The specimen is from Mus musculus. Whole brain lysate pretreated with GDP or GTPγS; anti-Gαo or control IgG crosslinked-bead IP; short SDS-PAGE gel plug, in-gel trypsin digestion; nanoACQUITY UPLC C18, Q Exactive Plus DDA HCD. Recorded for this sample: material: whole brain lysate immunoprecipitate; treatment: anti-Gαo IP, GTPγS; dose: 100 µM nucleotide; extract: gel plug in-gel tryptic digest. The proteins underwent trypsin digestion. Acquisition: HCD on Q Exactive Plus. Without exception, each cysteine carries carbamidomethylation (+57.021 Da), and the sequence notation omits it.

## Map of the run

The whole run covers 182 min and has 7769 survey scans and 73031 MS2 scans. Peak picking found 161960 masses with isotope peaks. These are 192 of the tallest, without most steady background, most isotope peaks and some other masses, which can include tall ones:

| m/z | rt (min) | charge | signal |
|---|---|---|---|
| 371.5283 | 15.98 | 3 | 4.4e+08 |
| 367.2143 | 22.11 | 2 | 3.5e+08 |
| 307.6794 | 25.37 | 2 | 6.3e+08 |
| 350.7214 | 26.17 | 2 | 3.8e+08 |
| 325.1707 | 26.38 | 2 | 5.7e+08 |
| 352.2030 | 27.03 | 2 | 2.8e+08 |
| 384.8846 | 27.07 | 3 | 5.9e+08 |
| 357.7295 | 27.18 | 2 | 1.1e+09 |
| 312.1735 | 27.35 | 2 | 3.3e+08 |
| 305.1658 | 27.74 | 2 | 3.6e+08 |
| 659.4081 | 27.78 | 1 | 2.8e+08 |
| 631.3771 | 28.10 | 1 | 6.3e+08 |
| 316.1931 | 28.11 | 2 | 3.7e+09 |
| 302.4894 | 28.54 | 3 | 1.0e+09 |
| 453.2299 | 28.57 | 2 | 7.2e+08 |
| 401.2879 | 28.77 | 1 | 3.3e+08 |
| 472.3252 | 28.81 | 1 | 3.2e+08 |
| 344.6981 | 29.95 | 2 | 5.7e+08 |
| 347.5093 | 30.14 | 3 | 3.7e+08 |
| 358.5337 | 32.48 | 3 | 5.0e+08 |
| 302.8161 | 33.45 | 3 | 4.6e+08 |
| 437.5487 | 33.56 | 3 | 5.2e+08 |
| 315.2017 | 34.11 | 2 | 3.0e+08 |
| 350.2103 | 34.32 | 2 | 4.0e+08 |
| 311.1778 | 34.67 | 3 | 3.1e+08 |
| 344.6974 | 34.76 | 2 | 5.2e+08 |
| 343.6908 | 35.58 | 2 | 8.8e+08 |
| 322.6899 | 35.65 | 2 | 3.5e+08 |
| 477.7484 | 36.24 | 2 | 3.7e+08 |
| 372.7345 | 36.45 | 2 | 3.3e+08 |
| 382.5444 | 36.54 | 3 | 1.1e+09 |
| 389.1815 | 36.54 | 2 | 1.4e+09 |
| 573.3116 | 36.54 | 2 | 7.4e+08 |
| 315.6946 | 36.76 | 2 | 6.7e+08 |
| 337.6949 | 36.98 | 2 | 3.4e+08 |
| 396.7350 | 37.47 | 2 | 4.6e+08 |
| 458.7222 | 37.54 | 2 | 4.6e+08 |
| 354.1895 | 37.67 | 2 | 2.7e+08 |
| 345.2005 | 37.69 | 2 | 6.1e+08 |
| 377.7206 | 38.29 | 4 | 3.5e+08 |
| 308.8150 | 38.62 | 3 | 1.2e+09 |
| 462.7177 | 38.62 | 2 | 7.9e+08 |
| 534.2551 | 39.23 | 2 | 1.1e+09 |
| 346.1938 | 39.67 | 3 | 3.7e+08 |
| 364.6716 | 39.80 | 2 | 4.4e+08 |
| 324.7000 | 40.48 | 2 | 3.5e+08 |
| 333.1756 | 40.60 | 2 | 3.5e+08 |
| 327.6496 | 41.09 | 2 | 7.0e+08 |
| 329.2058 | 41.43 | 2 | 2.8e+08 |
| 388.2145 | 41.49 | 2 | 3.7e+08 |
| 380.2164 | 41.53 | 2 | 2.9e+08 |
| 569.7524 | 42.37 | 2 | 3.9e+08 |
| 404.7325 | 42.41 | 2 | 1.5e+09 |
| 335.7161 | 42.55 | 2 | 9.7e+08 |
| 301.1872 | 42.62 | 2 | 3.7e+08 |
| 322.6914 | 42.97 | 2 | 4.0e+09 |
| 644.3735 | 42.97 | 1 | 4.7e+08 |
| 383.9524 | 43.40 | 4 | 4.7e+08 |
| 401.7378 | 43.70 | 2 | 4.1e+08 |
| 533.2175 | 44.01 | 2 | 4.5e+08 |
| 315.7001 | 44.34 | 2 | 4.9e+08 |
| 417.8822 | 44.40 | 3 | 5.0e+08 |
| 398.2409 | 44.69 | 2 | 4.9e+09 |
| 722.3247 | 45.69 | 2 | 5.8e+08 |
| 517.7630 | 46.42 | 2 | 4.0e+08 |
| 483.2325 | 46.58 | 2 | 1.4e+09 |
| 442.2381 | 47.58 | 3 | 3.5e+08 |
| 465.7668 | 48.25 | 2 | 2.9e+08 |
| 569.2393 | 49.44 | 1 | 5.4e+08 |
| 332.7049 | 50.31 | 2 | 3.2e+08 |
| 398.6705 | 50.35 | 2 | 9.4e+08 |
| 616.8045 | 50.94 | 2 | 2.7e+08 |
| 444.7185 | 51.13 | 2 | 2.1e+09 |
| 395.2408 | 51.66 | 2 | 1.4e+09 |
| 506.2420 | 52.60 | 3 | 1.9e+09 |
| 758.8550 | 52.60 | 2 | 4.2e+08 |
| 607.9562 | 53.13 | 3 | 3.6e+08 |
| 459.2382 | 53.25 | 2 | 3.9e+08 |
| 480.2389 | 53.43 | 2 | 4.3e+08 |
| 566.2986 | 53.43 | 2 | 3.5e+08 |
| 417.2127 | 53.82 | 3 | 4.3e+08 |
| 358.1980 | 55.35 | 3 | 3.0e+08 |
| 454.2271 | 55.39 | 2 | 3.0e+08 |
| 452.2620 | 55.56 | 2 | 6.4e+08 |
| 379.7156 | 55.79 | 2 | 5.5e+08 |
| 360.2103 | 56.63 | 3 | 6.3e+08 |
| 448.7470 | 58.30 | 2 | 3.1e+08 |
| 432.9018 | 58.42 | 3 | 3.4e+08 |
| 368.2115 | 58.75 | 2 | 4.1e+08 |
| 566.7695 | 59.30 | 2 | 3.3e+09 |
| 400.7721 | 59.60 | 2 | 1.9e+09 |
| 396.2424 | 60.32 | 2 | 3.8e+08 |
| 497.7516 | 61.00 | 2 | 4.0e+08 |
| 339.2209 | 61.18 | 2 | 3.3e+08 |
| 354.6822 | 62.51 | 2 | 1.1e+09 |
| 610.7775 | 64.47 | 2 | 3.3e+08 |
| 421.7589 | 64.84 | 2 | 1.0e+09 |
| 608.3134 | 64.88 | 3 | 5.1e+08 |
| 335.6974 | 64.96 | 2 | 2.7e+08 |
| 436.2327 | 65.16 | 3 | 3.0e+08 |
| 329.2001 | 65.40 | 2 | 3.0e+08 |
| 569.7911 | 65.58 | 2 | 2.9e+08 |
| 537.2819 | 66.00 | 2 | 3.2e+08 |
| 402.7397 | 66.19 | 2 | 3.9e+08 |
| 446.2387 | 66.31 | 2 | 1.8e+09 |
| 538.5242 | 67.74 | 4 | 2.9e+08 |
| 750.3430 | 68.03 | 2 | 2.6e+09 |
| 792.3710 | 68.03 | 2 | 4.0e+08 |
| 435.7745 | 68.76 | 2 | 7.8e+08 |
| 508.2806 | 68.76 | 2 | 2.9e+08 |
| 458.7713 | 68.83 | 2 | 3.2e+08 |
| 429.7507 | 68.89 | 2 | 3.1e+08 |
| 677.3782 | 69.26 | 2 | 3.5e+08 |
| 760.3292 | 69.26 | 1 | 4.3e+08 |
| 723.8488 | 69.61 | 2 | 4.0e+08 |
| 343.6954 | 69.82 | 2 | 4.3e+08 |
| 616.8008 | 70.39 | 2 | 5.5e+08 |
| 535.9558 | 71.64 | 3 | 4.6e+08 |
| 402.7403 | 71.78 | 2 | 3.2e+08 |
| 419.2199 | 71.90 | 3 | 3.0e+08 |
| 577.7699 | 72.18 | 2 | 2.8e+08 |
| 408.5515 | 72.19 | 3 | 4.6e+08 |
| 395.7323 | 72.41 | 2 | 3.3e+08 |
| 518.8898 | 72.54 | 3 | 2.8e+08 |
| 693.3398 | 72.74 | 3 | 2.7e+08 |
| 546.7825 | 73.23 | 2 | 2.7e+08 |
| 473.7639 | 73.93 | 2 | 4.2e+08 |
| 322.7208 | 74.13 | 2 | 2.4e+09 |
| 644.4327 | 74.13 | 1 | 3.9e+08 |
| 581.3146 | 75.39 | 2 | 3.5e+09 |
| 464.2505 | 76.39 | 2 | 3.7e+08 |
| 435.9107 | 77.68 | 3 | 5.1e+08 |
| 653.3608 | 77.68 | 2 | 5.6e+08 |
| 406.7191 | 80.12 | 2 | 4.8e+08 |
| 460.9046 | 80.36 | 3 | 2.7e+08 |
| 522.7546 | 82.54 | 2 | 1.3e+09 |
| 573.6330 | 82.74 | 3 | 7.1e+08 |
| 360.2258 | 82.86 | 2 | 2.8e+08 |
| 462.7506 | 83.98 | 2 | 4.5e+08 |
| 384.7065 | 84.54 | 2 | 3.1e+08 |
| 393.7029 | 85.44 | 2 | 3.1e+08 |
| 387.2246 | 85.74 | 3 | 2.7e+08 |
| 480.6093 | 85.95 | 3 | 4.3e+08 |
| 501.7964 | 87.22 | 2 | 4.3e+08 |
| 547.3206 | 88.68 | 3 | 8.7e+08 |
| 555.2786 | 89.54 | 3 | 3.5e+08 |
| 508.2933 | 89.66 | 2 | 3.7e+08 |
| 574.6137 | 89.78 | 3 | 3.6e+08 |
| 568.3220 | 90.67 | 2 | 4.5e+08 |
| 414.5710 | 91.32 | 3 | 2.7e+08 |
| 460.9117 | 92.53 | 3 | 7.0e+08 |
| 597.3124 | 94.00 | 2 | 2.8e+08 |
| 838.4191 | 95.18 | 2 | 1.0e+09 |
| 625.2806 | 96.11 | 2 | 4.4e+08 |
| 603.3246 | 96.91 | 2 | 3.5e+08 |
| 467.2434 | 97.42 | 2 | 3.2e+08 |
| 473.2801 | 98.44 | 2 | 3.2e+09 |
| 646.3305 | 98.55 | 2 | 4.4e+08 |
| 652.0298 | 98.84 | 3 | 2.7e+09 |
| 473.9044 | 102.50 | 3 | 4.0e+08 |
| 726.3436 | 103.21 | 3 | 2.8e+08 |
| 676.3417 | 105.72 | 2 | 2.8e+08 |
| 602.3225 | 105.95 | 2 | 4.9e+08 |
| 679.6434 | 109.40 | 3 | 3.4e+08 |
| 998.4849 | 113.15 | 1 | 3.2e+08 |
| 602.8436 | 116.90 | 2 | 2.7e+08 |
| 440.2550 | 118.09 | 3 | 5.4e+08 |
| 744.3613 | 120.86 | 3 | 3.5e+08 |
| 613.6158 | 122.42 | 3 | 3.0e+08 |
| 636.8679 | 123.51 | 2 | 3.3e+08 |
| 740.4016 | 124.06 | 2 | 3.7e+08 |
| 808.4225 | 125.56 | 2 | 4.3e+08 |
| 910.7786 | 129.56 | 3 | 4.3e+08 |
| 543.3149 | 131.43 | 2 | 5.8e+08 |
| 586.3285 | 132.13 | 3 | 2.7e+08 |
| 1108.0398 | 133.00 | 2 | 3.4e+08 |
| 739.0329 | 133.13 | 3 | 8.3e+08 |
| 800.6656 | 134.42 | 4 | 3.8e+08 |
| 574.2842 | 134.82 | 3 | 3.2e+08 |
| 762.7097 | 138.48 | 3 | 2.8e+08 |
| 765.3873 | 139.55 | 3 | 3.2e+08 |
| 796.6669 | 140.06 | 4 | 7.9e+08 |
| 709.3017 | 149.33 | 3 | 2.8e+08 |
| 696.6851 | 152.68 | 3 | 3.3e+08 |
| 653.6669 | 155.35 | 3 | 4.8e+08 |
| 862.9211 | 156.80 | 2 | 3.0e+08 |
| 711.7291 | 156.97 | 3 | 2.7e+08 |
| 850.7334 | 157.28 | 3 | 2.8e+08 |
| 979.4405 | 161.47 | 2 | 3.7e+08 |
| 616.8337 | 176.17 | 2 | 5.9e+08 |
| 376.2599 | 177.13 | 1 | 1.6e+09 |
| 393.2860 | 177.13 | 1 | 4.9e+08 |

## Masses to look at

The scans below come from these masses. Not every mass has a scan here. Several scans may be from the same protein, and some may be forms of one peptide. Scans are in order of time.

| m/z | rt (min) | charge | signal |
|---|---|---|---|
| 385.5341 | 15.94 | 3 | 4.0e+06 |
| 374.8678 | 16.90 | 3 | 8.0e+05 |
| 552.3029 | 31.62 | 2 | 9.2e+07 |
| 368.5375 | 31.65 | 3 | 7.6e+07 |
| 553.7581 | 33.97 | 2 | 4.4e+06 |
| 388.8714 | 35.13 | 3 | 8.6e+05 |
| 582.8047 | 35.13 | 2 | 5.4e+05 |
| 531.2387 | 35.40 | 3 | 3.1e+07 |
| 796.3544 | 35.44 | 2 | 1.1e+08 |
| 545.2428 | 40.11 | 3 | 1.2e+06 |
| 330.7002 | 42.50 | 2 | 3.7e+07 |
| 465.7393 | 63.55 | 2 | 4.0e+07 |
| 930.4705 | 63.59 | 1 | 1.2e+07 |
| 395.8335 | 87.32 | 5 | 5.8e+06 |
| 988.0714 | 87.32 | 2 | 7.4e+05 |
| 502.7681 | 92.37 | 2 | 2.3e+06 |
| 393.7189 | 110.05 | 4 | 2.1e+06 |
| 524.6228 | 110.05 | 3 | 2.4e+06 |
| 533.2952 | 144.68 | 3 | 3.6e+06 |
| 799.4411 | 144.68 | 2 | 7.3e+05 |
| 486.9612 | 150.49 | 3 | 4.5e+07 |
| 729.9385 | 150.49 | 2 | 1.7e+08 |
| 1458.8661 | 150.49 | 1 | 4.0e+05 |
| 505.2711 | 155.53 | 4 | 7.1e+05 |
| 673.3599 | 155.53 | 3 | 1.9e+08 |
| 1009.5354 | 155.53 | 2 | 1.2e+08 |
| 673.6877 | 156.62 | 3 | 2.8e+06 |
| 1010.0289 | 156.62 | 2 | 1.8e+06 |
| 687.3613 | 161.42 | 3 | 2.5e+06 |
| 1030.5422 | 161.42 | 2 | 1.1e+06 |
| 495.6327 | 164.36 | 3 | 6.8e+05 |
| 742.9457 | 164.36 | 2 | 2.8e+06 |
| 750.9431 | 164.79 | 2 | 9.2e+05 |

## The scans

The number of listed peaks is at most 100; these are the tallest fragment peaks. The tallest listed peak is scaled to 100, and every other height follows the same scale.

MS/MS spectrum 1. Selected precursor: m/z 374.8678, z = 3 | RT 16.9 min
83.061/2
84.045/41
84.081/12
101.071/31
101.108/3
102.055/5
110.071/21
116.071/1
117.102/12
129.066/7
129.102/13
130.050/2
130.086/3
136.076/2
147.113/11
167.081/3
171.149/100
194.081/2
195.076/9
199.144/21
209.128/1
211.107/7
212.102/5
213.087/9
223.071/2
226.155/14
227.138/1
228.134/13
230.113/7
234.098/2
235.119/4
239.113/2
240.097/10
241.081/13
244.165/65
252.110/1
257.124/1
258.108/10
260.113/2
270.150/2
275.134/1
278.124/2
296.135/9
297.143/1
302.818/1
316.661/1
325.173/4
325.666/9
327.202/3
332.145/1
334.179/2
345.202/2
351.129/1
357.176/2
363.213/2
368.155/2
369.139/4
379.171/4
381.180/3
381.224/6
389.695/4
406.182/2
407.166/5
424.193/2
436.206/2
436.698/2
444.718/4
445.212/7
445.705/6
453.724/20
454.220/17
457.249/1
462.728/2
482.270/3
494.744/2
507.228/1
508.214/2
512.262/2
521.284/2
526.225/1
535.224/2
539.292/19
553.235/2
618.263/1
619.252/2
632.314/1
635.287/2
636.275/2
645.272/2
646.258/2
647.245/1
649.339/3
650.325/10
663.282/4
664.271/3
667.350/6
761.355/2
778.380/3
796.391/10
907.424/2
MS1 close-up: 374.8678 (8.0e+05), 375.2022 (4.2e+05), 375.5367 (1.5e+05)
Peptide call: VVQEQGTHPK [secure]
Source protein: Myosin-9 (Myh9, Q8VDD5)
Fragment annotation: 171.149 [a2+], 244.165 [y2+], 84.045 [imm E-H2O], 101.071 [imm Q], 199.144 [b2+], 110.071 [imm H], 453.724 [y8-H2O++], 539.292 [y5+], 454.220 [y8-NH3++], 226.155 [y2-H2O+], 228.134 [VQ internal], 129.102 [y1-H2O+], 84.081 [imm K-NH3], 147.113 [y1+], 796.391 [y7+], 650.325 [y6-NH3+], 258.108 [QE internal], 240.097 [QE-H2O internal], 325.666 [y6-NH3++], 296.135 [GTH internal], 230.113 [QE-CO internal], 381.224 [y3+], 667.350 [y6+], 102.055 [imm E], 325.173 [y6-H2O++], 235.119 [HP internal], 389.695 [y7-H2O++], 778.380 [y7-H2O+], 130.086 [y1-NH3+], 327.202 [b3+], 101.108 [imm K], 482.270 [y4+], 649.339 [y6-H2O+], 363.213 [y3-H2O+], 907.424 [y8-NH3+], 521.284 [y5-H2O+], 278.124 [GTH-H2O internal], 357.176 [VQE internal], 239.113 [TH internal], 424.193 [QGTH internal], 462.728 [y8++], 512.262 [y9++], 270.150 [y5++], 334.179 [y6++], 227.138 [y2-NH3+]

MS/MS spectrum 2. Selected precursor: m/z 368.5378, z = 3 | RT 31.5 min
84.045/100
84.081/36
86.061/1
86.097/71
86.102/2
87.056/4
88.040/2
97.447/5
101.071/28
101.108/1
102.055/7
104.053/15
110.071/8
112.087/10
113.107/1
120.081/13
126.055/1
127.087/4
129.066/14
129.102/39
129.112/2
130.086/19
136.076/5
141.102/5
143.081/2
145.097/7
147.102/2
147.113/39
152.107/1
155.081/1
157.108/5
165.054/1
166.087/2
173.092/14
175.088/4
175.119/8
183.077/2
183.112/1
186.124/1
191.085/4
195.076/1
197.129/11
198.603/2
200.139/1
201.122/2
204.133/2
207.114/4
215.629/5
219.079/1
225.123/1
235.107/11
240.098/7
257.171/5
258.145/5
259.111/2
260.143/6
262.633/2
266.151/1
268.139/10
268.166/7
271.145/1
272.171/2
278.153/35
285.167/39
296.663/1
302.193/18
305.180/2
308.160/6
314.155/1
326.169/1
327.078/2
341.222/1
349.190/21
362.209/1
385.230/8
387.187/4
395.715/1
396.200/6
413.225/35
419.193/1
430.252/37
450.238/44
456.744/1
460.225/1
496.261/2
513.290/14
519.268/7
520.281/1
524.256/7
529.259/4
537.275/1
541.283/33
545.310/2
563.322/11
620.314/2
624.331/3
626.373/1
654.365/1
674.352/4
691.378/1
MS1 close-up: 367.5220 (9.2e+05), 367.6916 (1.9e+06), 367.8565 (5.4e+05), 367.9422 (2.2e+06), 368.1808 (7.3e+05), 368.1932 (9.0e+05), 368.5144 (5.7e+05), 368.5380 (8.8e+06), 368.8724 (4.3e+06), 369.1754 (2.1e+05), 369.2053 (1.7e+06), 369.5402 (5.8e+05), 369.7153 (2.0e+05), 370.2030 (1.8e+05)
Peptide call: RQQQLTAMK [secure]
Source protein: Myosin-9 (Myh9, Q8VDD5) (or a close relative)
Fragment annotation: 84.045 [imm Q-NH3], 86.097 [imm L/I], 450.238 [y4+], 129.102 [y1-H2O+], 147.113 [y1+], 285.167 [b2+], 84.081 [imm K-NH3], 413.225 [b3+], 278.153 [y2+], 541.283 [b4+], 101.071 [imm Q], 349.190 [y3+], 130.086 [y1-NH3+], 104.053 [imm M], 513.290 [a4+], 173.092 [TA internal], 563.322 [y5+], 268.139 [b2-NH3+], 112.087 [imm R-NH3], 385.230 [a3+], 524.256 [b4-NH3+], 145.097 [TA-CO internal], 396.200 [b3-NH3+], 260.143 [y2-H2O+], 257.171 [a2+], 207.114 [b3++], 674.352 [y6-NH3+], 545.310 [y5-H2O+], 198.603 [b3-NH3++], 262.633 [b4-NH3++], 129.112 [a1+], 271.145 [b4++], 155.081 [TA-H2O internal], 654.365 [b5+], 691.378 [y6+], 626.373 [a5+], 101.108 [imm K]

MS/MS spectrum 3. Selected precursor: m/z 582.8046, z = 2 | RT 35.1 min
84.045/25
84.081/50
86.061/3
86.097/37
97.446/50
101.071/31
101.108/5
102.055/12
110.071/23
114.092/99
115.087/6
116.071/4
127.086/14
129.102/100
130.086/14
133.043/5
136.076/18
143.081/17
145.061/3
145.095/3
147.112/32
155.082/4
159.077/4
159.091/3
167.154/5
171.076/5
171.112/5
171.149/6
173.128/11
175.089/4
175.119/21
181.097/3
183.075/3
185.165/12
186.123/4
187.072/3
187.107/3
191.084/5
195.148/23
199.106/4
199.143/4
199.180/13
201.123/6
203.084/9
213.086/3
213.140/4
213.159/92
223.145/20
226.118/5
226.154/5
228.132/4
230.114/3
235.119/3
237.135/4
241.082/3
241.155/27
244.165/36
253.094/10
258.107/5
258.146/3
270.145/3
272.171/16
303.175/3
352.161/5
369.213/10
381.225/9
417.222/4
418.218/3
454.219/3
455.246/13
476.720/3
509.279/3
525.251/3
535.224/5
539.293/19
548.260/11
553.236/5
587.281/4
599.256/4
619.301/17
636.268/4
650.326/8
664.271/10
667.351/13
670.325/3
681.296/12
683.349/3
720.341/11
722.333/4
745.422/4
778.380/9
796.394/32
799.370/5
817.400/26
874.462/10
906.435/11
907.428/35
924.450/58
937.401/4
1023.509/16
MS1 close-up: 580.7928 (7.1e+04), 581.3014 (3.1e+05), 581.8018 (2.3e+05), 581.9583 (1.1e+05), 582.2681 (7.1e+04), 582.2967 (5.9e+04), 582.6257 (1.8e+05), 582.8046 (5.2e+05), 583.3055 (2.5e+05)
Against scan 1, the neutral mass is about 42.01 Da heavier. The peaks in common include that scan's y1+, y2+, y3+, y5+, y6+ and y7+. Moved by the same mass: that scan's b2+ to 241.155, b3+ to 369.213.
Peptide call: (ac)-VVQEQGTHPK [probable]
Source protein: Myosin-9 (Myh9, Q8VDD5)
Fragment annotation: 129.102 [y1-H2O+], 114.092 [a1+], 213.159 [a2+], 924.450 [y8+], 84.081 [imm K-NH3], 244.165 [y2+], 907.428 [y8-NH3+], 147.112 [y1+], 796.394 [y7+], 101.071 [imm Q], 241.155 [b2+], 84.045 [imm E-H2O], 110.071 [imm H], 223.145 [b2-H2O+], 539.293 [y5+], 130.086 [y1-NH3+], 667.351 [y6+], 102.055 [imm E], 906.435 [y8-H2O+], 369.213 [b3+], 381.225 [y3+], 778.380 [y7-H2O+], 650.326 [y6-NH3+], 258.107 [QE internal], 101.108 [imm K], 226.154 [y2-H2O+], 159.077 [GT internal], 228.132 [VQ internal], 235.119 [HP internal], 454.219 [y8-NH3++], 230.114 [QE-CO internal]

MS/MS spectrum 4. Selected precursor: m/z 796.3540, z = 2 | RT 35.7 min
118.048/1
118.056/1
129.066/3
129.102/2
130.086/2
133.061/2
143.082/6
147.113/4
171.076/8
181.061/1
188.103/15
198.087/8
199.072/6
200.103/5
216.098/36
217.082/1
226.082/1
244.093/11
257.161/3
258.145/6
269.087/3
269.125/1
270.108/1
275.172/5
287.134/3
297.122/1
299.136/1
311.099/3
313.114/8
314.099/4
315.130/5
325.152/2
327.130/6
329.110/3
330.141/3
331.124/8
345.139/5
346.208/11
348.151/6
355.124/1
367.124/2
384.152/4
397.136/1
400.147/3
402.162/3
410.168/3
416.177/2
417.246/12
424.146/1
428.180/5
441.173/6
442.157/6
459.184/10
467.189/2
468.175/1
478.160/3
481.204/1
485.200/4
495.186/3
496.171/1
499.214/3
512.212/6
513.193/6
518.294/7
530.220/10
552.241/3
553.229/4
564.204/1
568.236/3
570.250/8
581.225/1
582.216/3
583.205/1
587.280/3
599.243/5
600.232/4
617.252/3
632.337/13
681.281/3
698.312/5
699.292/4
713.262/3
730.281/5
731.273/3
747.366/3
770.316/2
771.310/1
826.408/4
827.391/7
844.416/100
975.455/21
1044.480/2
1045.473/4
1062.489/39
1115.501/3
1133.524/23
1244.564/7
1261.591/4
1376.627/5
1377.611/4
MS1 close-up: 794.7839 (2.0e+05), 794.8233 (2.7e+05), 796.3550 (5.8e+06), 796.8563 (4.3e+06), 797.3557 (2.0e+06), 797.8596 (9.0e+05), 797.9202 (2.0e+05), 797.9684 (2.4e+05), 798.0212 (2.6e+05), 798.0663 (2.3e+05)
Peptide call: NTDQASMPDNTAAQK [secure]
Source protein: Myosin-9 (Myh9, Q8VDD5) (or a close relative)
Fragment annotation: 844.416 [y8+], 1062.489 [y10+], 216.098 [b2+], 1133.524 [y11+], 975.455 [y9+], 188.103 [a2+], 632.337 [y6+], 417.246 [y4+], 244.093 [DQ internal], 346.208 [y3+], 459.184 [b4+], 530.220 [b5+], 331.124 [b3+], 570.250 [PDNTAA internal], 198.087 [b2-H2O+], 313.114 [b3-H2O+], 827.391 [y8-NH3+], 1244.564 [y12-NH3+], 518.294 [y5+], 327.130 [PDN internal], 143.082 [AA internal], 442.157 [b4-NH3+], 513.193 [b5-NH3+], 199.072 [b2-NH3+], 512.212 [b5-H2O+], 258.145 [y2-NH3+], 441.173 [b4-H2O+], 315.130 [DQA internal], 345.139 [TDQ internal], 599.243 [b6-H2O+], 428.180 [PDNT internal], 730.281 [b7-H2O+], 275.172 [y2+], 200.103 [QA internal], 600.232 [b6-NH3+], 147.113 [y1+], 1261.591 [y12+], 826.408 [y8-H2O+], 314.099 [b3-NH3+], 257.161 [y2-H2O+], 287.134 [QAS internal], 617.252 [b6+], 747.366 [y7+], 499.214 [PDNTA internal], 402.162 [DQAS internal], 731.273 [b7-NH3+], 129.102 [y1-H2O+], 1044.480 [y10-H2O+], 416.177 [TDQA internal], 130.086 [y1-NH3+], 217.082 [TD internal], 269.125 [QAS-H2O internal]

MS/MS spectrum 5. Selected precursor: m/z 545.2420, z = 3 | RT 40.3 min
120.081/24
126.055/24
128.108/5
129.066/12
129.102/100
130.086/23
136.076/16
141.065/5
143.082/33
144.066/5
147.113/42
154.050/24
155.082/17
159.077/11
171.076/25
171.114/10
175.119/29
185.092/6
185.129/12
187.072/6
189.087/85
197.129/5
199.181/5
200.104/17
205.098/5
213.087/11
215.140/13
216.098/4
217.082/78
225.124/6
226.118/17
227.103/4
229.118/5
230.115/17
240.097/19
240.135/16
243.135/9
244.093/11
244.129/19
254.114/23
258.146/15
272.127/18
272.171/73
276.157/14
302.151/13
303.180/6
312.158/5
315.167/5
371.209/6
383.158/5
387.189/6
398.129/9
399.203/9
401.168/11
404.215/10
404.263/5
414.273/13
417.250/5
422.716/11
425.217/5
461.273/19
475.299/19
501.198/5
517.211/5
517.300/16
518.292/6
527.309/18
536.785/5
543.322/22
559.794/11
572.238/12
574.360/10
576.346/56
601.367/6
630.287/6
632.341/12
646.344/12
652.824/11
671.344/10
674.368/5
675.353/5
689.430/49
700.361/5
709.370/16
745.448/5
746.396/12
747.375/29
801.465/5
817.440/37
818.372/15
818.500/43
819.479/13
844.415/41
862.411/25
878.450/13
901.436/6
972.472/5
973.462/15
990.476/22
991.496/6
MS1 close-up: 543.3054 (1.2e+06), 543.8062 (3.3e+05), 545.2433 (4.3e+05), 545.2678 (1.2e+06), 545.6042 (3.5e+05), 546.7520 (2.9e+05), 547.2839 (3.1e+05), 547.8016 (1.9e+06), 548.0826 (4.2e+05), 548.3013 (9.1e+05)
Against scan 4, this peptide measures about 42.01 Da heavier. The peaks in common include that scan's y1+, y4+, y5+, y6+, y7+ and y8+. Shifted by that mass: scan 4's b4+ to 501.198, b5+ to 572.238.
Peptide call: (ac)-NTDQASMPDNTAAQK [favoured]
Source protein: Myosin-9 (Myh9, Q8VDD5) (or a close relative), if the peptide is right
Fragment annotation: 129.102 [y1-H2O+], 147.113 [y1+], 844.415 [y8+], 747.375 [y7+], 130.086 [y1-NH3+], 240.097 [b2-H2O+], 230.115 [a2+], 258.146 [y2-NH3+], 632.341 [y6+], 129.066 [a1+], 572.238 [b5+], 422.716 [y8++], 518.292 [y5+], 501.198 [b4+], 417.250 [y4+]

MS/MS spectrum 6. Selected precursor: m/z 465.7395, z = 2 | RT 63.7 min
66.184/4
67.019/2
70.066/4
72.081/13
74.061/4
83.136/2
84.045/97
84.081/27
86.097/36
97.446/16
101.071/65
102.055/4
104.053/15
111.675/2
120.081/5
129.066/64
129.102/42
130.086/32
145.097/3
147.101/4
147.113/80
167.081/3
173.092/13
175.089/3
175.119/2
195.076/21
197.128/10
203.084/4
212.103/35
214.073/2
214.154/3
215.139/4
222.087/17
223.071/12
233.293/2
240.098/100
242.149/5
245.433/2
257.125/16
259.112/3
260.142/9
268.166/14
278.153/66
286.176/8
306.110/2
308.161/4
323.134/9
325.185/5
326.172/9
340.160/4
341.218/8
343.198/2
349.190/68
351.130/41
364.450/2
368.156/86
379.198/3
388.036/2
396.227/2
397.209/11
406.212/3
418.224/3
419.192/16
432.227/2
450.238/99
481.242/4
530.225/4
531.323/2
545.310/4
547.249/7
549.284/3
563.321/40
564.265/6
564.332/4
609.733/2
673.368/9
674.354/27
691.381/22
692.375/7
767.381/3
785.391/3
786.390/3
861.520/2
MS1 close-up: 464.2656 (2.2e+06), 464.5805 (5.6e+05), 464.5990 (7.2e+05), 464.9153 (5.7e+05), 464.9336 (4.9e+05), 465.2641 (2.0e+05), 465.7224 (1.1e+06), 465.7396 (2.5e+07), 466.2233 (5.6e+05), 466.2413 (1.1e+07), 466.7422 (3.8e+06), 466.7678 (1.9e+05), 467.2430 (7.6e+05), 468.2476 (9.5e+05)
Relative to scan 2, the neutral mass is about 173.13 Da lighter. Recurring here: scan 2's y1+, y2+, y3+, y4+, y5+ and y6+. Moved by the same mass: that scan's b3+ to 240.098 (b2+ here), b4+ to 368.156 (b3+ here), b5+ to 481.242 (b4+ here).
Peptide call: (pyro)-QQQLTAMK [secure]
Source protein: Myosin-9 (Myh9, Q8VDD5) (or a close relative)
Fragment annotation: 240.098 [b2+], 450.238 [y4+], 84.045 [a1+], 368.156 [b3+], 147.113 [y1+], 349.190 [y3+], 278.153 [y2+], 101.071 [imm Q], 129.102 [y1-H2O+], 351.130 [b3-NH3+], 563.321 [y5+], 86.097 [imm L/I], 212.103 [a2+], 130.086 [y1-NH3+], 674.354 [y6-NH3+], 84.081 [imm K-NH3], 691.381 [y6+], 222.087 [b2-H2O+], 257.125 [QQ internal], 104.053 [imm M], 268.166 [LTA-H2O internal], 173.092 [TA internal], 223.071 [b2-NH3+], 197.128 [LT-H2O internal], 673.368 [y6-H2O+], 260.142 [y2-H2O+], 286.176 [LTA internal], 325.185 [QLT-H2O internal], 242.149 [QL internal], 74.061 [imm T], 215.139 [LT internal], 545.310 [y5-H2O+], 340.160 [a3+], 481.242 [b4+], 203.084 [AM internal], 175.089 [AM-CO internal], 214.154 [QL-CO internal], 145.097 [TA-CO internal], 432.227 [y4-H2O+], 343.198 [QLT internal]

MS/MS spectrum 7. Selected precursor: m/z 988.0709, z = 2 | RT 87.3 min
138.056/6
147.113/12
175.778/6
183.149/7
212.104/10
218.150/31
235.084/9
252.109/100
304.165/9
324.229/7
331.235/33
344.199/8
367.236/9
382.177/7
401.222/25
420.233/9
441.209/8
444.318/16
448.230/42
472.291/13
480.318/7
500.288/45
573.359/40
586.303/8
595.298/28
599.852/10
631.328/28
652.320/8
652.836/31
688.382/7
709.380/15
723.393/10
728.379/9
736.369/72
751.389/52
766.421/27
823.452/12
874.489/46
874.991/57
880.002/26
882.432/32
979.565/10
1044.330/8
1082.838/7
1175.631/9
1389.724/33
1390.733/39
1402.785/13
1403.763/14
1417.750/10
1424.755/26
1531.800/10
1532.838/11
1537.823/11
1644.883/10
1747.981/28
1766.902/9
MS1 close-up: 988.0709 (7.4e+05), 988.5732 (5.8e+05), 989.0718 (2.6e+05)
Peptide call: VKPLLNSIRHEDELLAK [secure]
Source protein: Myosin-9 (Myh9, Q8VDD5)
Fragment annotation: 874.991 [y15++ M+1], 874.489 [y15++], 573.359 [y5+], 331.235 [y3+], 218.150 [y2+], 1747.981 [y15+], 766.421 [b13++], 1424.755 [y12+], 444.318 [y4+], 1402.785 [b12+], 147.113 [y1+], 1537.823 [y13+], 979.565 [prec-NH3++], 1644.883 [b14+], 1531.800 [b13+], 324.229 [PLL internal], 688.382 [y6+]

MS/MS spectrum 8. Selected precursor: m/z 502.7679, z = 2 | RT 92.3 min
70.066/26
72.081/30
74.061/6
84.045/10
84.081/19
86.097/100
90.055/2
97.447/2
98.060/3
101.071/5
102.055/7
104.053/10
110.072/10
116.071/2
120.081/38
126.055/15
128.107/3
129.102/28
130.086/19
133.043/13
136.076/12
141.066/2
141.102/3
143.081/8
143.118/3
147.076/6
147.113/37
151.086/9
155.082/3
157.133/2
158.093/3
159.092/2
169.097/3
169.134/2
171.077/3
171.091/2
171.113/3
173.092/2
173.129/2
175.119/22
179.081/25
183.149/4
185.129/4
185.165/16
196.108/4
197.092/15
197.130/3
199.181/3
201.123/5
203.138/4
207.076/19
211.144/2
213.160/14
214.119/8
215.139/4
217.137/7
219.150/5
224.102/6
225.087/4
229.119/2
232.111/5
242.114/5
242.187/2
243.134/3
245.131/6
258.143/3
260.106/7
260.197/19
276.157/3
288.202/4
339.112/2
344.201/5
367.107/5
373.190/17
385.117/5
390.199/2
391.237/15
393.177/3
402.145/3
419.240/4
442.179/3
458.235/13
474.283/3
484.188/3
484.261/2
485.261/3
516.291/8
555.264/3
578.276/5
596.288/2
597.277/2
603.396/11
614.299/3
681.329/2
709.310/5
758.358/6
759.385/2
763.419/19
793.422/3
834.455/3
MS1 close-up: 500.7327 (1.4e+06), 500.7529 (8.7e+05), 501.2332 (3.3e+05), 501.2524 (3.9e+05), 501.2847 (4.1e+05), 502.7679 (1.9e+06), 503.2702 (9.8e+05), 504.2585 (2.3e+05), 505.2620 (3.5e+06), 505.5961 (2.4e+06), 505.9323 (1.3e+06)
Peptide call: (ac)-QACVLMIK [favoured]
Source protein: Myosin-9 (Myh9, Q8VDD5), if the peptide is right
Fragment annotation: 86.097 [imm L/I], 147.113 [y1+], 72.081 [imm V], 129.102 [y1-H2O+], 84.081 [imm K-NH3], 130.086 [y1-NH3+], 260.197 [y2+], 763.419 [y6+], 373.190 [CVL internal], 391.237 [y3+], 133.043 [imm C(cam)], 603.396 [y5+], 84.045 [imm Q-NH3], 104.053 [imm M], 143.081 [a1+], 214.119 [a2+], 224.102 [b2-H2O+], 101.071 [imm Q], 344.201 [VLM internal], 242.114 [b2+], 385.117 [b3-NH3+], 225.087 [b2-NH3+], 834.455 [y7+], 614.299 [b5+], 484.188 [b4-NH3+], 402.145 [b3+], 171.077 [b1+], 596.288 [b5-H2O+], 242.187 [y2-H2O+]

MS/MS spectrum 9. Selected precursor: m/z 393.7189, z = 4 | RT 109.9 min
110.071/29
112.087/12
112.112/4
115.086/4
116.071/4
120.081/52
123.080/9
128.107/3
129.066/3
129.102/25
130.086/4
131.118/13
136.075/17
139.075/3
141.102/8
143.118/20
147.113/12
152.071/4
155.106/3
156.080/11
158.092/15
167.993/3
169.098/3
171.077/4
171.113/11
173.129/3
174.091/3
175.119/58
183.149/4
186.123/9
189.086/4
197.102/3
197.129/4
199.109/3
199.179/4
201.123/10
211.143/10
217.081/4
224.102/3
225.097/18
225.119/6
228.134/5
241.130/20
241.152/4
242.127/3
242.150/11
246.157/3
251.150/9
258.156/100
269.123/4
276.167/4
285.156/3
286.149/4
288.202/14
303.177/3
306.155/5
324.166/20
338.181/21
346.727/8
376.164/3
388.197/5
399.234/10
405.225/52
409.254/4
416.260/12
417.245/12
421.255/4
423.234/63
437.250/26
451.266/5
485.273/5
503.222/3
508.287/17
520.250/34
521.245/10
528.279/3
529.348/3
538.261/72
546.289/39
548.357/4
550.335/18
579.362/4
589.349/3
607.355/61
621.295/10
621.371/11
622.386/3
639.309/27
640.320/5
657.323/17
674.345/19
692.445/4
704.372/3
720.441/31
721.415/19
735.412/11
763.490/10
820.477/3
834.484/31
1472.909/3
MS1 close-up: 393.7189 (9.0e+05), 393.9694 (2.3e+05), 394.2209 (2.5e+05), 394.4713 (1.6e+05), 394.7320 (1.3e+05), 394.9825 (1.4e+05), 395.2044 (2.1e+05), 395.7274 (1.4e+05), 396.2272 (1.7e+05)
Peptide call: VSHLLGINVTDFTR [secure]
Source protein: Myosin-9 (Myh9, Q8VDD5)
Fragment annotation: 258.156 [y2-H2O+], 538.261 [y4+], 423.234 [y3+], 607.355 [b6+], 175.119 [y1+], 405.225 [y3-H2O+], 120.081 [imm F], 520.250 [y4-H2O+], 720.441 [b7+], 834.484 [b8+], 110.071 [imm H], 639.309 [y5+], 437.250 [b4+], 338.181 [SHL internal], 324.166 [b3+], 143.118 [LG-CO internal], 225.097 [SH internal], 550.335 [b5+], 158.092 [y1-NH3+], 112.087 [imm R-NH3], 171.113 [LG internal], 621.295 [y5-H2O+], 201.123 [VT internal], 251.150 [HL internal], 228.134 [IN internal], 306.155 [b3-H2O+], 451.266 [SHLL internal], 409.254 [a4+], 189.086 [TD-CO internal], 692.445 [a7+], 217.081 [TD internal], 579.362 [a6+], 276.167 [y2+], 421.255 [HLLG internal], 197.102 [SH-CO internal], 589.349 [b6-H2O+], 169.098 [b2-H2O+], 173.129 [VT-CO internal], 285.156 [GIN internal]

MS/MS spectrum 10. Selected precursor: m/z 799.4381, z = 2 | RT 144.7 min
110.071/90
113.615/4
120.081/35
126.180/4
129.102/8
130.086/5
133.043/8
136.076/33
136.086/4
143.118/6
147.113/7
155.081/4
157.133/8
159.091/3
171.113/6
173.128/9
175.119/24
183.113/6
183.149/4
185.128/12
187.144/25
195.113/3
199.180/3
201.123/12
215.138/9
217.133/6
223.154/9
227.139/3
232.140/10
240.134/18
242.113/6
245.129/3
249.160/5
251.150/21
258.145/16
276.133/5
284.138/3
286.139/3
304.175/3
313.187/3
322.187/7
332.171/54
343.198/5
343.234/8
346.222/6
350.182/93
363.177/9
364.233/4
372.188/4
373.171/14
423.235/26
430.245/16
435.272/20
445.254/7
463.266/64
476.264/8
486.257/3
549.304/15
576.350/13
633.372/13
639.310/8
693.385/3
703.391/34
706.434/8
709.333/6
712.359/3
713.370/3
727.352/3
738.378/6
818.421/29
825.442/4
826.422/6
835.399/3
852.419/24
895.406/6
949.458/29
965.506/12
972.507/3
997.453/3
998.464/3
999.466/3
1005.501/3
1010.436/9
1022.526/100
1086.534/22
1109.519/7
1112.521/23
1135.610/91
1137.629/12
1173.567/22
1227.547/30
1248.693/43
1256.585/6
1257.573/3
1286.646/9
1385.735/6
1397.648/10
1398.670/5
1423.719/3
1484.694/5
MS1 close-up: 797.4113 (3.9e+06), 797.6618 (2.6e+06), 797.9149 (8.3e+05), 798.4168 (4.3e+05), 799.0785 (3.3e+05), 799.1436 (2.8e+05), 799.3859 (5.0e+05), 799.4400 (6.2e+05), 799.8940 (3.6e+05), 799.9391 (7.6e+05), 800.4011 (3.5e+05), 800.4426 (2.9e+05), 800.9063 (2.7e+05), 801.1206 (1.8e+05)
Compared with scan 9, the neutral mass is about 26.02 Da heavier. Recurring here: that scan's y1+, y3+ and y5+. Shifted by that mass: scan 9's b3+ to 350.182, b4+ to 463.266, b5+ to 576.350, b6+ to 633.372.
Peptide call: (+26)-VSHLLGINVTDFTR [probable]
Source protein: Myosin-9 (Myh9, Q8VDD5)
Fragment annotation: 1022.526 [y9+], 350.182 [b3+], 1135.610 [y10+], 110.071 [imm H], 463.266 [b4+], 332.171 [b3-H2O+], 1248.693 [y11+], 120.081 [imm F], 423.235 [y3+], 852.419 [y7+], 175.119 [y1+], 251.150 [HL internal], 435.272 [a4+], 576.350 [b5+], 633.372 [b6+], 201.123 [VT internal], 965.506 [y8+], 185.128 [a2+], 223.154 [HL-CO internal], 173.128 [VT-CO internal], 639.310 [y5+], 322.187 [a3+], 445.254 [b4-H2O+], 738.378 [y6+], 143.118 [LG-CO internal], 171.113 [LG internal], 183.113 [VT-H2O internal], 364.233 [HLL internal], 693.385 [y12++], 835.399 [y7-NH3+], 1005.501 [y9-NH3+], 195.113 [b2-H2O+]

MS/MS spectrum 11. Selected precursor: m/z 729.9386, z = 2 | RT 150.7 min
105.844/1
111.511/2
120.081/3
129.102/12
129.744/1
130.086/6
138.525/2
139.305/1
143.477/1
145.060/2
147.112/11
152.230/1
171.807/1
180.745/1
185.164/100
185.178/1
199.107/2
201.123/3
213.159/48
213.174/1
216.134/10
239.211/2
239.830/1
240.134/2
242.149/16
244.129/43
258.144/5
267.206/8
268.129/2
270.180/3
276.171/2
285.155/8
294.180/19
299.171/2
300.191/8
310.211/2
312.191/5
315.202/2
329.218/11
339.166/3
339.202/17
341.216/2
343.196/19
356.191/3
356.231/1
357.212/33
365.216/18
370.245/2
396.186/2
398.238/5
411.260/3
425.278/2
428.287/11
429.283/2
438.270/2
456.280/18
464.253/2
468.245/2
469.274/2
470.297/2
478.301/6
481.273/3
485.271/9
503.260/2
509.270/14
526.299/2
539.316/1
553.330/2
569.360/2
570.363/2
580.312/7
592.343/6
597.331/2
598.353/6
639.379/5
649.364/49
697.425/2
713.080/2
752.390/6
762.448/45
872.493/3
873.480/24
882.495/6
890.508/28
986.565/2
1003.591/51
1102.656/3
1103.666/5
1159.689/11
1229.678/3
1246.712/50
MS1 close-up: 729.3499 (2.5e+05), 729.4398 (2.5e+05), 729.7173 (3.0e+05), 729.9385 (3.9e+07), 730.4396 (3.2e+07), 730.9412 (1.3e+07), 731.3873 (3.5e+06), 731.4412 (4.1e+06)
Peptide call: VISGVLQLGNIAFK [secure]
Source protein: Myosin-9 (Myh9, Q8VDD5)
Fragment annotation: 185.164 [a2+], 1003.591 [y9+], 1246.712 [y12+], 649.364 [y6+], 213.159 [b2+], 762.448 [y7+], 244.129 [SGV internal], 357.212 [b4+], 890.508 [y8+], 873.480 [y8-NH3+], 294.180 [y2+], 365.216 [y3+], 456.280 [b5+], 339.202 [b4-H2O+], 242.149 [LQ internal], 129.102 [y1-H2O+], 1159.689 [y11+], 428.287 [a5+], 329.218 [a4+], 147.112 [y1+], 300.191 [b3+], 285.155 [LGN internal], 478.301 [y4+], 592.343 [y5+], 130.086 [y1-NH3+], 258.144 [ISG internal], 398.238 [GVLQ internal], 1102.656 [y10+], 356.191 [GNIA internal], 201.123 [IS internal], 1229.678 [y12-NH3+], 120.081 [imm F], 270.180 [GVL internal], 240.134 [ISG-H2O internal], 438.270 [b5-H2O+], 569.360 [b6+], 341.216 [VLQ internal], 697.425 [b7+], 986.565 [y9-NH3+], 145.060 [SG internal], 299.171 [QLG internal], 276.171 [y2-H2O+]

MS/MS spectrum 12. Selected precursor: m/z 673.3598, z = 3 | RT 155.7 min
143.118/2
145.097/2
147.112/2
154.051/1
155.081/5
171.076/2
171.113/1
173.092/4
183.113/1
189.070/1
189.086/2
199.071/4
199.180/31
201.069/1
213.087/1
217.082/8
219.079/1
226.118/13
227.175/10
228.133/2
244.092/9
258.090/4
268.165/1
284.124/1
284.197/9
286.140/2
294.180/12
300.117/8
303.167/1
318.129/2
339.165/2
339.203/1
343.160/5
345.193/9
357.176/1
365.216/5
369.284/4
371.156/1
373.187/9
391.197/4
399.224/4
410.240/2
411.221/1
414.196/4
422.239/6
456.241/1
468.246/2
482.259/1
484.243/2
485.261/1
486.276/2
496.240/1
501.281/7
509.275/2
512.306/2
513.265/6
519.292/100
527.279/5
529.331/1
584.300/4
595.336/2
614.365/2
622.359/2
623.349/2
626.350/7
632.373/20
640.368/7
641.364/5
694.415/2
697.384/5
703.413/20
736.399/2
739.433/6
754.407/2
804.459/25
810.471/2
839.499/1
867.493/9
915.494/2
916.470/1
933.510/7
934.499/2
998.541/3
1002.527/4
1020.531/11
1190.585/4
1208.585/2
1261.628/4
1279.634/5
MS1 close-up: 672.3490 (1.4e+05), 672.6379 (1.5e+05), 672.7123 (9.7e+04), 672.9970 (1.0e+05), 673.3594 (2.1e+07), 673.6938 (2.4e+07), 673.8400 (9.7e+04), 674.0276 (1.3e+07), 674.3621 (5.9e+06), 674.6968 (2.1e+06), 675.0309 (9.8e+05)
Peptide call: IIGLDQVAGMSETALPGAFK [secure]
Source protein: Myosin-9 (Myh9, Q8VDD5)
Fragment annotation: 519.292 [y5+], 199.180 [a2+], 804.459 [y8+], 703.413 [y7+], 632.373 [y6+], 226.118 [PGA internal], 294.180 [y2+], 1020.531 [y10+], 227.175 [b2+], 284.197 [b3+], 373.187 [PGAF internal], 244.092 [DQ internal], 867.493 [b9+], 300.117 [SET-H2O internal], 217.082 [SE internal], 640.368 [b6+], 933.510 [y9+], 739.433 [b7+], 422.239 [y4+], 1279.634 [y13+], 343.160 [DQV internal], 155.081 [PG internal], 365.216 [y3+], 414.196 [GLDQ internal], 399.224 [IGLD internal], 1002.527 [y10-H2O+], 1261.628 [y13-H2O+], 199.071 [SE-H2O internal], 173.092 [TA internal], 1190.585 [y12-H2O+], 998.541 [b10+], 1208.585 [y12+], 810.471 [b8+], 286.140 [GLD internal], 189.086 [SE-CO internal], 512.306 [b5+], 318.129 [SET internal], 915.494 [y9-H2O+], 147.112 [y1+], 228.133 [QV internal], 145.097 [TA-CO internal], 622.359 [b6-H2O+], 143.118 [IG-CO internal], 171.113 [IG internal], 456.241 [LDQV internal], 201.069 [MS-H2O internal], 268.165 [LPG internal], 189.070 [GM internal], 839.499 [a9+], 357.176 [LDQ internal], 339.203 [ALPG internal], 183.113 [y3++], 219.079 [MS internal], 916.470 [y9-NH3+]

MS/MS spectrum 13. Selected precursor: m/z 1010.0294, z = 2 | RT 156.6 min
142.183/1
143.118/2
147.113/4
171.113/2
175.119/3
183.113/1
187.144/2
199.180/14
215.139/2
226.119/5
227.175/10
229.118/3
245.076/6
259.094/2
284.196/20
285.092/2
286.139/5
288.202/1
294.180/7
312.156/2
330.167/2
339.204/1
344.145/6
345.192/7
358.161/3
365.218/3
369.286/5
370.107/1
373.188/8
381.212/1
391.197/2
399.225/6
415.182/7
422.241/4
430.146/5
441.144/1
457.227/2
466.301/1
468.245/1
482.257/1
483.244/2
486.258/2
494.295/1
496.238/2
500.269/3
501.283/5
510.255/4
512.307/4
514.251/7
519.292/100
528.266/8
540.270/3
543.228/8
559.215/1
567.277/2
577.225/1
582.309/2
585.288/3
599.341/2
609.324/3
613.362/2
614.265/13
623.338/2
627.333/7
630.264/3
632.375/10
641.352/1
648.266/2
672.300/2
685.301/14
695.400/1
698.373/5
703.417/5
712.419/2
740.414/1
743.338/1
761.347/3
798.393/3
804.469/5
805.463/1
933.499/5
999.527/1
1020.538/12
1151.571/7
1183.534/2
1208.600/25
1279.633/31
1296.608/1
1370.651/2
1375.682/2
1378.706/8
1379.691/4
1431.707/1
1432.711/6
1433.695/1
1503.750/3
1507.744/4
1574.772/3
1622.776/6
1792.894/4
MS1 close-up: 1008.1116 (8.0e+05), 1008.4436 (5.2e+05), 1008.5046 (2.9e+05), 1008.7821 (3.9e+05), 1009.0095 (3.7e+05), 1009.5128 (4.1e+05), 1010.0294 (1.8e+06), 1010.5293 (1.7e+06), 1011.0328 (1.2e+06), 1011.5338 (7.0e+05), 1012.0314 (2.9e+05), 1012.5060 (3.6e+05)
Against scan 12, the neutral mass is about 0.99 Da heavier. Recurring here: scan 12's y5+, y6+, y7+, y8+, y9+, y10+, y12+ and y13+. Shifted by that mass: scan 12's b6+ to 641.352, b7+ to 740.414, b10+ to 999.527.
Peptide call: IIGLDQ(deam)VAGMSETALPGAFK [secure]
Source protein: Myosin-9 (Myh9, Q8VDD5)
Fragment annotation: 519.292 [y5+], 1279.633 [y13+], 1208.600 [y12+], 284.196 [b3+], 199.180 [a2+], 1020.538 [y10+], 632.375 [y6+], 227.175 [b2+], 1378.706 [y14+], 373.188 [PGAF internal], 294.180 [y2+], 415.182 [GLDQ(deam) internal], 1151.571 [y11+], 344.145 [DQ(deam)V internal], 245.076 [DQ(deam) internal], 399.225 [IGLD internal], 1622.776 [y16+], 703.417 [y7+], 286.139 [GLD internal], 226.119 [PGA internal], 804.469 [y8+], 933.499 [y9+], 1792.894 [y18+], 422.241 [y4+], 512.307 [b5+], 147.113 [y1+], 1507.744 [y15+], 358.161 [LDQ(deam) internal], 365.218 [y3+], 229.118 [LD internal], 171.113 [IG internal], 457.227 [LDQ(deam)V internal], 143.118 [IG-CO internal], 623.338 [b6-H2O+], 1370.651 [b14-NH3+], 494.295 [b5-H2O+], 641.352 [b6+], 740.414 [b7+], 999.527 [b10+], 339.204 [ALPG internal]

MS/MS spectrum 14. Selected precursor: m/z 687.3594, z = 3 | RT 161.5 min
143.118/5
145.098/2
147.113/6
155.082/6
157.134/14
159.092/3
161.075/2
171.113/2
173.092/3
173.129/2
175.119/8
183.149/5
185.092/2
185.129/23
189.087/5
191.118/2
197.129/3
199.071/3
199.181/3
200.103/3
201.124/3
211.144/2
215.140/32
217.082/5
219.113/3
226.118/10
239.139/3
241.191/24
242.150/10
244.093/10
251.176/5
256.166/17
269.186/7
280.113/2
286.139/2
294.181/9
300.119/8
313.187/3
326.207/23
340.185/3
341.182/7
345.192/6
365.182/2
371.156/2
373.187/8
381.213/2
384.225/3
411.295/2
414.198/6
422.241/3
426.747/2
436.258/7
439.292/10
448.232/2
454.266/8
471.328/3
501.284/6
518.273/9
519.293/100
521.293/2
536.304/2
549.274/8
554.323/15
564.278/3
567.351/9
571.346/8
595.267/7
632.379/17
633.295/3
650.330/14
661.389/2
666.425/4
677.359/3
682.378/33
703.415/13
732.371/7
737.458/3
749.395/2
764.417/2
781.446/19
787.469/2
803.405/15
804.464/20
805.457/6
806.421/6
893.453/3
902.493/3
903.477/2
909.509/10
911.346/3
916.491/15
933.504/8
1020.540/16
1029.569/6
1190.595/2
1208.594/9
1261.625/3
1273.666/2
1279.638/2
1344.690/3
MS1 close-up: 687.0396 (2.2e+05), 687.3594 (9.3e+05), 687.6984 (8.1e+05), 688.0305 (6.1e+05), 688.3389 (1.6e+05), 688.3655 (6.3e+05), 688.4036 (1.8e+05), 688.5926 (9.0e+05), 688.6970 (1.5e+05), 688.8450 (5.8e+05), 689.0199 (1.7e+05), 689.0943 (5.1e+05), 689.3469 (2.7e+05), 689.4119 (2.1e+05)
Relative to scan 12, this peptide measures about 42.00 Da heavier. Recurring here: scan 12's y5+, y6+, y7+, y8+, y9+, y10+, y12+ and y13+. Shifted by that mass: scan 12's b6+ to 682.378, b7+ to 781.446, b9+ to 909.509.
Peptide call: (ac)-IIGLDQVAGMSETALPGAFK [probable]
Source protein: Myosin-9 (Myh9, Q8VDD5)
Fragment annotation: 519.293 [y5+], 682.378 [b6+], 241.191 [a2+], 185.129 [AL internal], 326.207 [b3+], 804.464 [y8+], 781.446 [b7+], 632.379 [y6+], 1020.540 [y10+], 554.323 [b5+], 157.134 [AL-CO internal], 703.415 [y7+], 226.118 [PGA internal], 909.509 [b9+], 244.093 [DQ internal], 439.292 [b4+], 1208.594 [y12+], 294.181 [y2+], 933.504 [y9+], 373.187 [PGAF internal], 269.186 [b2+], 155.082 [PG internal], 414.198 [GLDQ internal], 147.113 [y1+], 183.149 [LP-CO internal], 251.176 [b2-H2O+], 217.082 [SE internal], 143.118 [IG-CO internal], 189.087 [SE-CO internal], 219.113 [AF internal], 1261.625 [y13-H2O+], 173.092 [TA internal], 422.241 [y4+], 199.071 [SE-H2O internal], 411.295 [a4+], 1190.595 [y12-H2O+], 191.118 [AF-CO internal], 211.144 [LP internal], 764.417 [b7-NH3+], 171.113 [IG internal], 1279.638 [y13+], 536.304 [b5-H2O+], 145.098 [TA-CO internal], 286.139 [GLD internal]

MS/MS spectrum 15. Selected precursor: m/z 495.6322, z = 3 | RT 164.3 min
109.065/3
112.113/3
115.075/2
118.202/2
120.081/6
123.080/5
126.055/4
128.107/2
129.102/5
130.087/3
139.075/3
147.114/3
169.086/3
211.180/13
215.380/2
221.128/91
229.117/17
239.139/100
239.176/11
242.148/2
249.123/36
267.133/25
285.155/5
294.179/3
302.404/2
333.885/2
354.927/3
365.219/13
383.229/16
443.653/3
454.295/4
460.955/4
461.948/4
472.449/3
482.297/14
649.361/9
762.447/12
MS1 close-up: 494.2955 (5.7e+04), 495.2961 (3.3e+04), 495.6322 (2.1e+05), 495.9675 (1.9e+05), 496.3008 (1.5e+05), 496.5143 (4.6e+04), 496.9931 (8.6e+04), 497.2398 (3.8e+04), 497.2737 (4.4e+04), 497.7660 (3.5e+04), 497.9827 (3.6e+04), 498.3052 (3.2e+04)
Compared with scan 11, the neutral mass is about 26.01 Da heavier. Recurring here: that scan's y1+, y2+, y3+, y6+ and y7+. Shifted by that mass: scan 11's b2+ to 239.176, b4+ to 383.229, b5+ to 482.297.
Peptide call: (+26)-VISGVLQLGNIAFK [probable]
Source protein: Myosin-9 (Myh9, Q8VDD5)
Fragment annotation: 383.229 [b4+], 482.297 [b5+], 211.180 [a2+], 365.219 [y3+], 762.447 [y7+], 239.176 [b2+], 649.361 [y6+], 120.081 [imm F], 129.102 [y1-H2O+], 285.155 [LGN internal], 294.179 [y2+], 147.114 [y1+], 130.087 [y1-NH3+]

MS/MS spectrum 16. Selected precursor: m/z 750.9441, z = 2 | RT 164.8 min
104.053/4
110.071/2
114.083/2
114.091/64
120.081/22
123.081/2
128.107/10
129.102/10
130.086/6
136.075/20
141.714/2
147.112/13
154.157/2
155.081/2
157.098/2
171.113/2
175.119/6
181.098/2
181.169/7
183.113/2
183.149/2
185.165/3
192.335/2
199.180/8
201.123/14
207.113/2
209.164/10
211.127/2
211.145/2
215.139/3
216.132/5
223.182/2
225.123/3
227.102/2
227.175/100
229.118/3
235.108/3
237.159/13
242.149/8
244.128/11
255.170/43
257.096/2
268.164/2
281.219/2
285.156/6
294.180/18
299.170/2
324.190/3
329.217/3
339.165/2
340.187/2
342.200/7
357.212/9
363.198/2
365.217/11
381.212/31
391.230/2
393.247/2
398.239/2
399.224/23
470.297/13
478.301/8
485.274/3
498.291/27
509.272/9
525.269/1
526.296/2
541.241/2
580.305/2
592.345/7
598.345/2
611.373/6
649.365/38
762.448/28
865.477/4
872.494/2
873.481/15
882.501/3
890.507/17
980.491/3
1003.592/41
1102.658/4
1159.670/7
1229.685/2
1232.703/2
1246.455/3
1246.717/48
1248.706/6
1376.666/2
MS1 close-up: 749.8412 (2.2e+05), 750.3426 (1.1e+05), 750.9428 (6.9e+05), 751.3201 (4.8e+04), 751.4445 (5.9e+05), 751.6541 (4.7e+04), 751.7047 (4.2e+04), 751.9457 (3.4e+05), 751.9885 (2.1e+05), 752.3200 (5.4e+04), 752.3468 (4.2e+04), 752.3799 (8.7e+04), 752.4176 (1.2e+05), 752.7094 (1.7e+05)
Against scan 11, the neutral mass is about 42.01 Da heavier. Recurring here: scan 11's y5+, y6+, y7+, y8+, y9+, y10+, y11+ and y12+. Moved by the same mass: scan 11's b2+ to 255.170, b3+ to 342.200, b4+ to 399.224, b5+ to 498.291, b6+ to 611.373.
Peptide call: (ac)-VISGVLQLGNIAFK [probable]
Source protein: Myosin-9 (Myh9, Q8VDD5)
Fragment annotation: 227.175 [a2+], 114.091 [a1+], 1246.717 [y12+], 255.170 [b2+], 1003.592 [y9+], 649.365 [y6+], 381.212 [b4-H2O+], 762.448 [y7+], 498.291 [b5+], 399.224 [b4+], 120.081 [imm F], 294.180 [y2+], 890.507 [y8+], 873.481 [y8-NH3+], 201.123 [IS internal], 147.112 [y1+], 470.297 [a5+], 237.159 [b2-H2O+], 365.217 [y3+], 244.128 [SGV internal], 129.102 [y1-H2O+], 357.212 [ISGV internal], 242.149 [LQ internal], 478.301 [y4+], 342.200 [b3+], 592.345 [y5+], 1159.670 [y11+], 611.373 [b6+], 130.086 [y1-NH3+], 285.156 [LGN internal], 1102.658 [y10+], 324.190 [b3-H2O+], 1229.685 [y12-NH3+], 398.239 [GVLQ internal], 171.113 [LG internal], 299.170 [QLG internal], 183.113 [IS-H2O internal], 157.098 [GV internal]

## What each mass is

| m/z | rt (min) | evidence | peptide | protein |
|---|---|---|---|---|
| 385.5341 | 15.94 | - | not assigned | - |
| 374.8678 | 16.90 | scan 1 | VVQEQGTHPK | Myh9 |
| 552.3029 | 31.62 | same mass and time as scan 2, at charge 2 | RQQQLTAMK | Myh9 (or a close relative) |
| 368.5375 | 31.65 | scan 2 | RQQQLTAMK | Myh9 (or a close relative) |
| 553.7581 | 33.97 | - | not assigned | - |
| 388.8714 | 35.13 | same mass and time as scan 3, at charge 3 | (ac)-VVQEQGTHPK | Myh9 |
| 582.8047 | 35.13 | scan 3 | (ac)-VVQEQGTHPK | Myh9 |
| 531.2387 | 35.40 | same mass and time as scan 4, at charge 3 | NTDQASMPDNTAAQK | Myh9 (or a close relative) |
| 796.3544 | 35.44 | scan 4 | NTDQASMPDNTAAQK | Myh9 (or a close relative) |
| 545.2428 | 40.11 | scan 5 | (ac)-NTDQASMPDNTAAQK (uncertain) | Myh9 (or a close relative), if the peptide is right |
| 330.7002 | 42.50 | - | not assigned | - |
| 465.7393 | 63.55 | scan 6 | (pyro)-QQQLTAMK | Myh9 (or a close relative) |
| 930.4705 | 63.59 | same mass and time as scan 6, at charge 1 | (pyro)-QQQLTAMK | Myh9 (or a close relative) |
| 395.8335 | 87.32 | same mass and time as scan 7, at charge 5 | VKPLLNSIRHEDELLAK | Myh9 |
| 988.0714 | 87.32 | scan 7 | VKPLLNSIRHEDELLAK | Myh9 |
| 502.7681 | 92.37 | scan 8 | (ac)-QACVLMIK (uncertain) | Myh9, if the peptide is right |
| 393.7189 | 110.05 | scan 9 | VSHLLGINVTDFTR | Myh9 |
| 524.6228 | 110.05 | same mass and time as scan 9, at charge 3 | VSHLLGINVTDFTR | Myh9 |
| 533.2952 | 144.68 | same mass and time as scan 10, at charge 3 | (+26)-VSHLLGINVTDFTR | Myh9 |
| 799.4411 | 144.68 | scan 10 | (+26)-VSHLLGINVTDFTR | Myh9 |
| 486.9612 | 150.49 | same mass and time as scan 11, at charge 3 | VISGVLQLGNIAFK | Myh9 |
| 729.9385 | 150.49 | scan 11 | VISGVLQLGNIAFK | Myh9 |
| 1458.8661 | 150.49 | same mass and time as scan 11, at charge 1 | VISGVLQLGNIAFK | Myh9 |
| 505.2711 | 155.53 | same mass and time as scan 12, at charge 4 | IIGLDQVAGMSETALPGAFK | Myh9 |
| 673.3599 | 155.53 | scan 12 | IIGLDQVAGMSETALPGAFK | Myh9 |
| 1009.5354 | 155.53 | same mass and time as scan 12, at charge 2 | IIGLDQVAGMSETALPGAFK | Myh9 |
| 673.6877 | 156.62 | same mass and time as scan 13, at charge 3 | IIGLDQ(deam)VAGMSETALPGAFK | Myh9 |
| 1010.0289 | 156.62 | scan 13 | IIGLDQ(deam)VAGMSETALPGAFK | Myh9 |
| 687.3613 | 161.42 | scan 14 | (ac)-IIGLDQVAGMSETALPGAFK | Myh9 |
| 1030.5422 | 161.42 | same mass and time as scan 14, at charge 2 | (ac)-IIGLDQVAGMSETALPGAFK | Myh9 |
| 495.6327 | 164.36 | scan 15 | (+26)-VISGVLQLGNIAFK | Myh9 |
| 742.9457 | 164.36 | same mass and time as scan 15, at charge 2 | (+26)-VISGVLQLGNIAFK | Myh9 |
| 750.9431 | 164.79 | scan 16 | (ac)-VISGVLQLGNIAFK | Myh9 |

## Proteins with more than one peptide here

- Scans 1, 2, 3, 4, 6, 7, 9, 10, 11, 12, 13, 14, 15 and 16: 8 peptides of Myosin-9 (Myh9, Q8VDD5). These scans cover residues 342-355, 359-387, 546-555, 618-637, 802-810 and 834-850 of its 1960 residues. 3 of the peptides could also come from a close relative. Scans 5 and 8 may belong here too.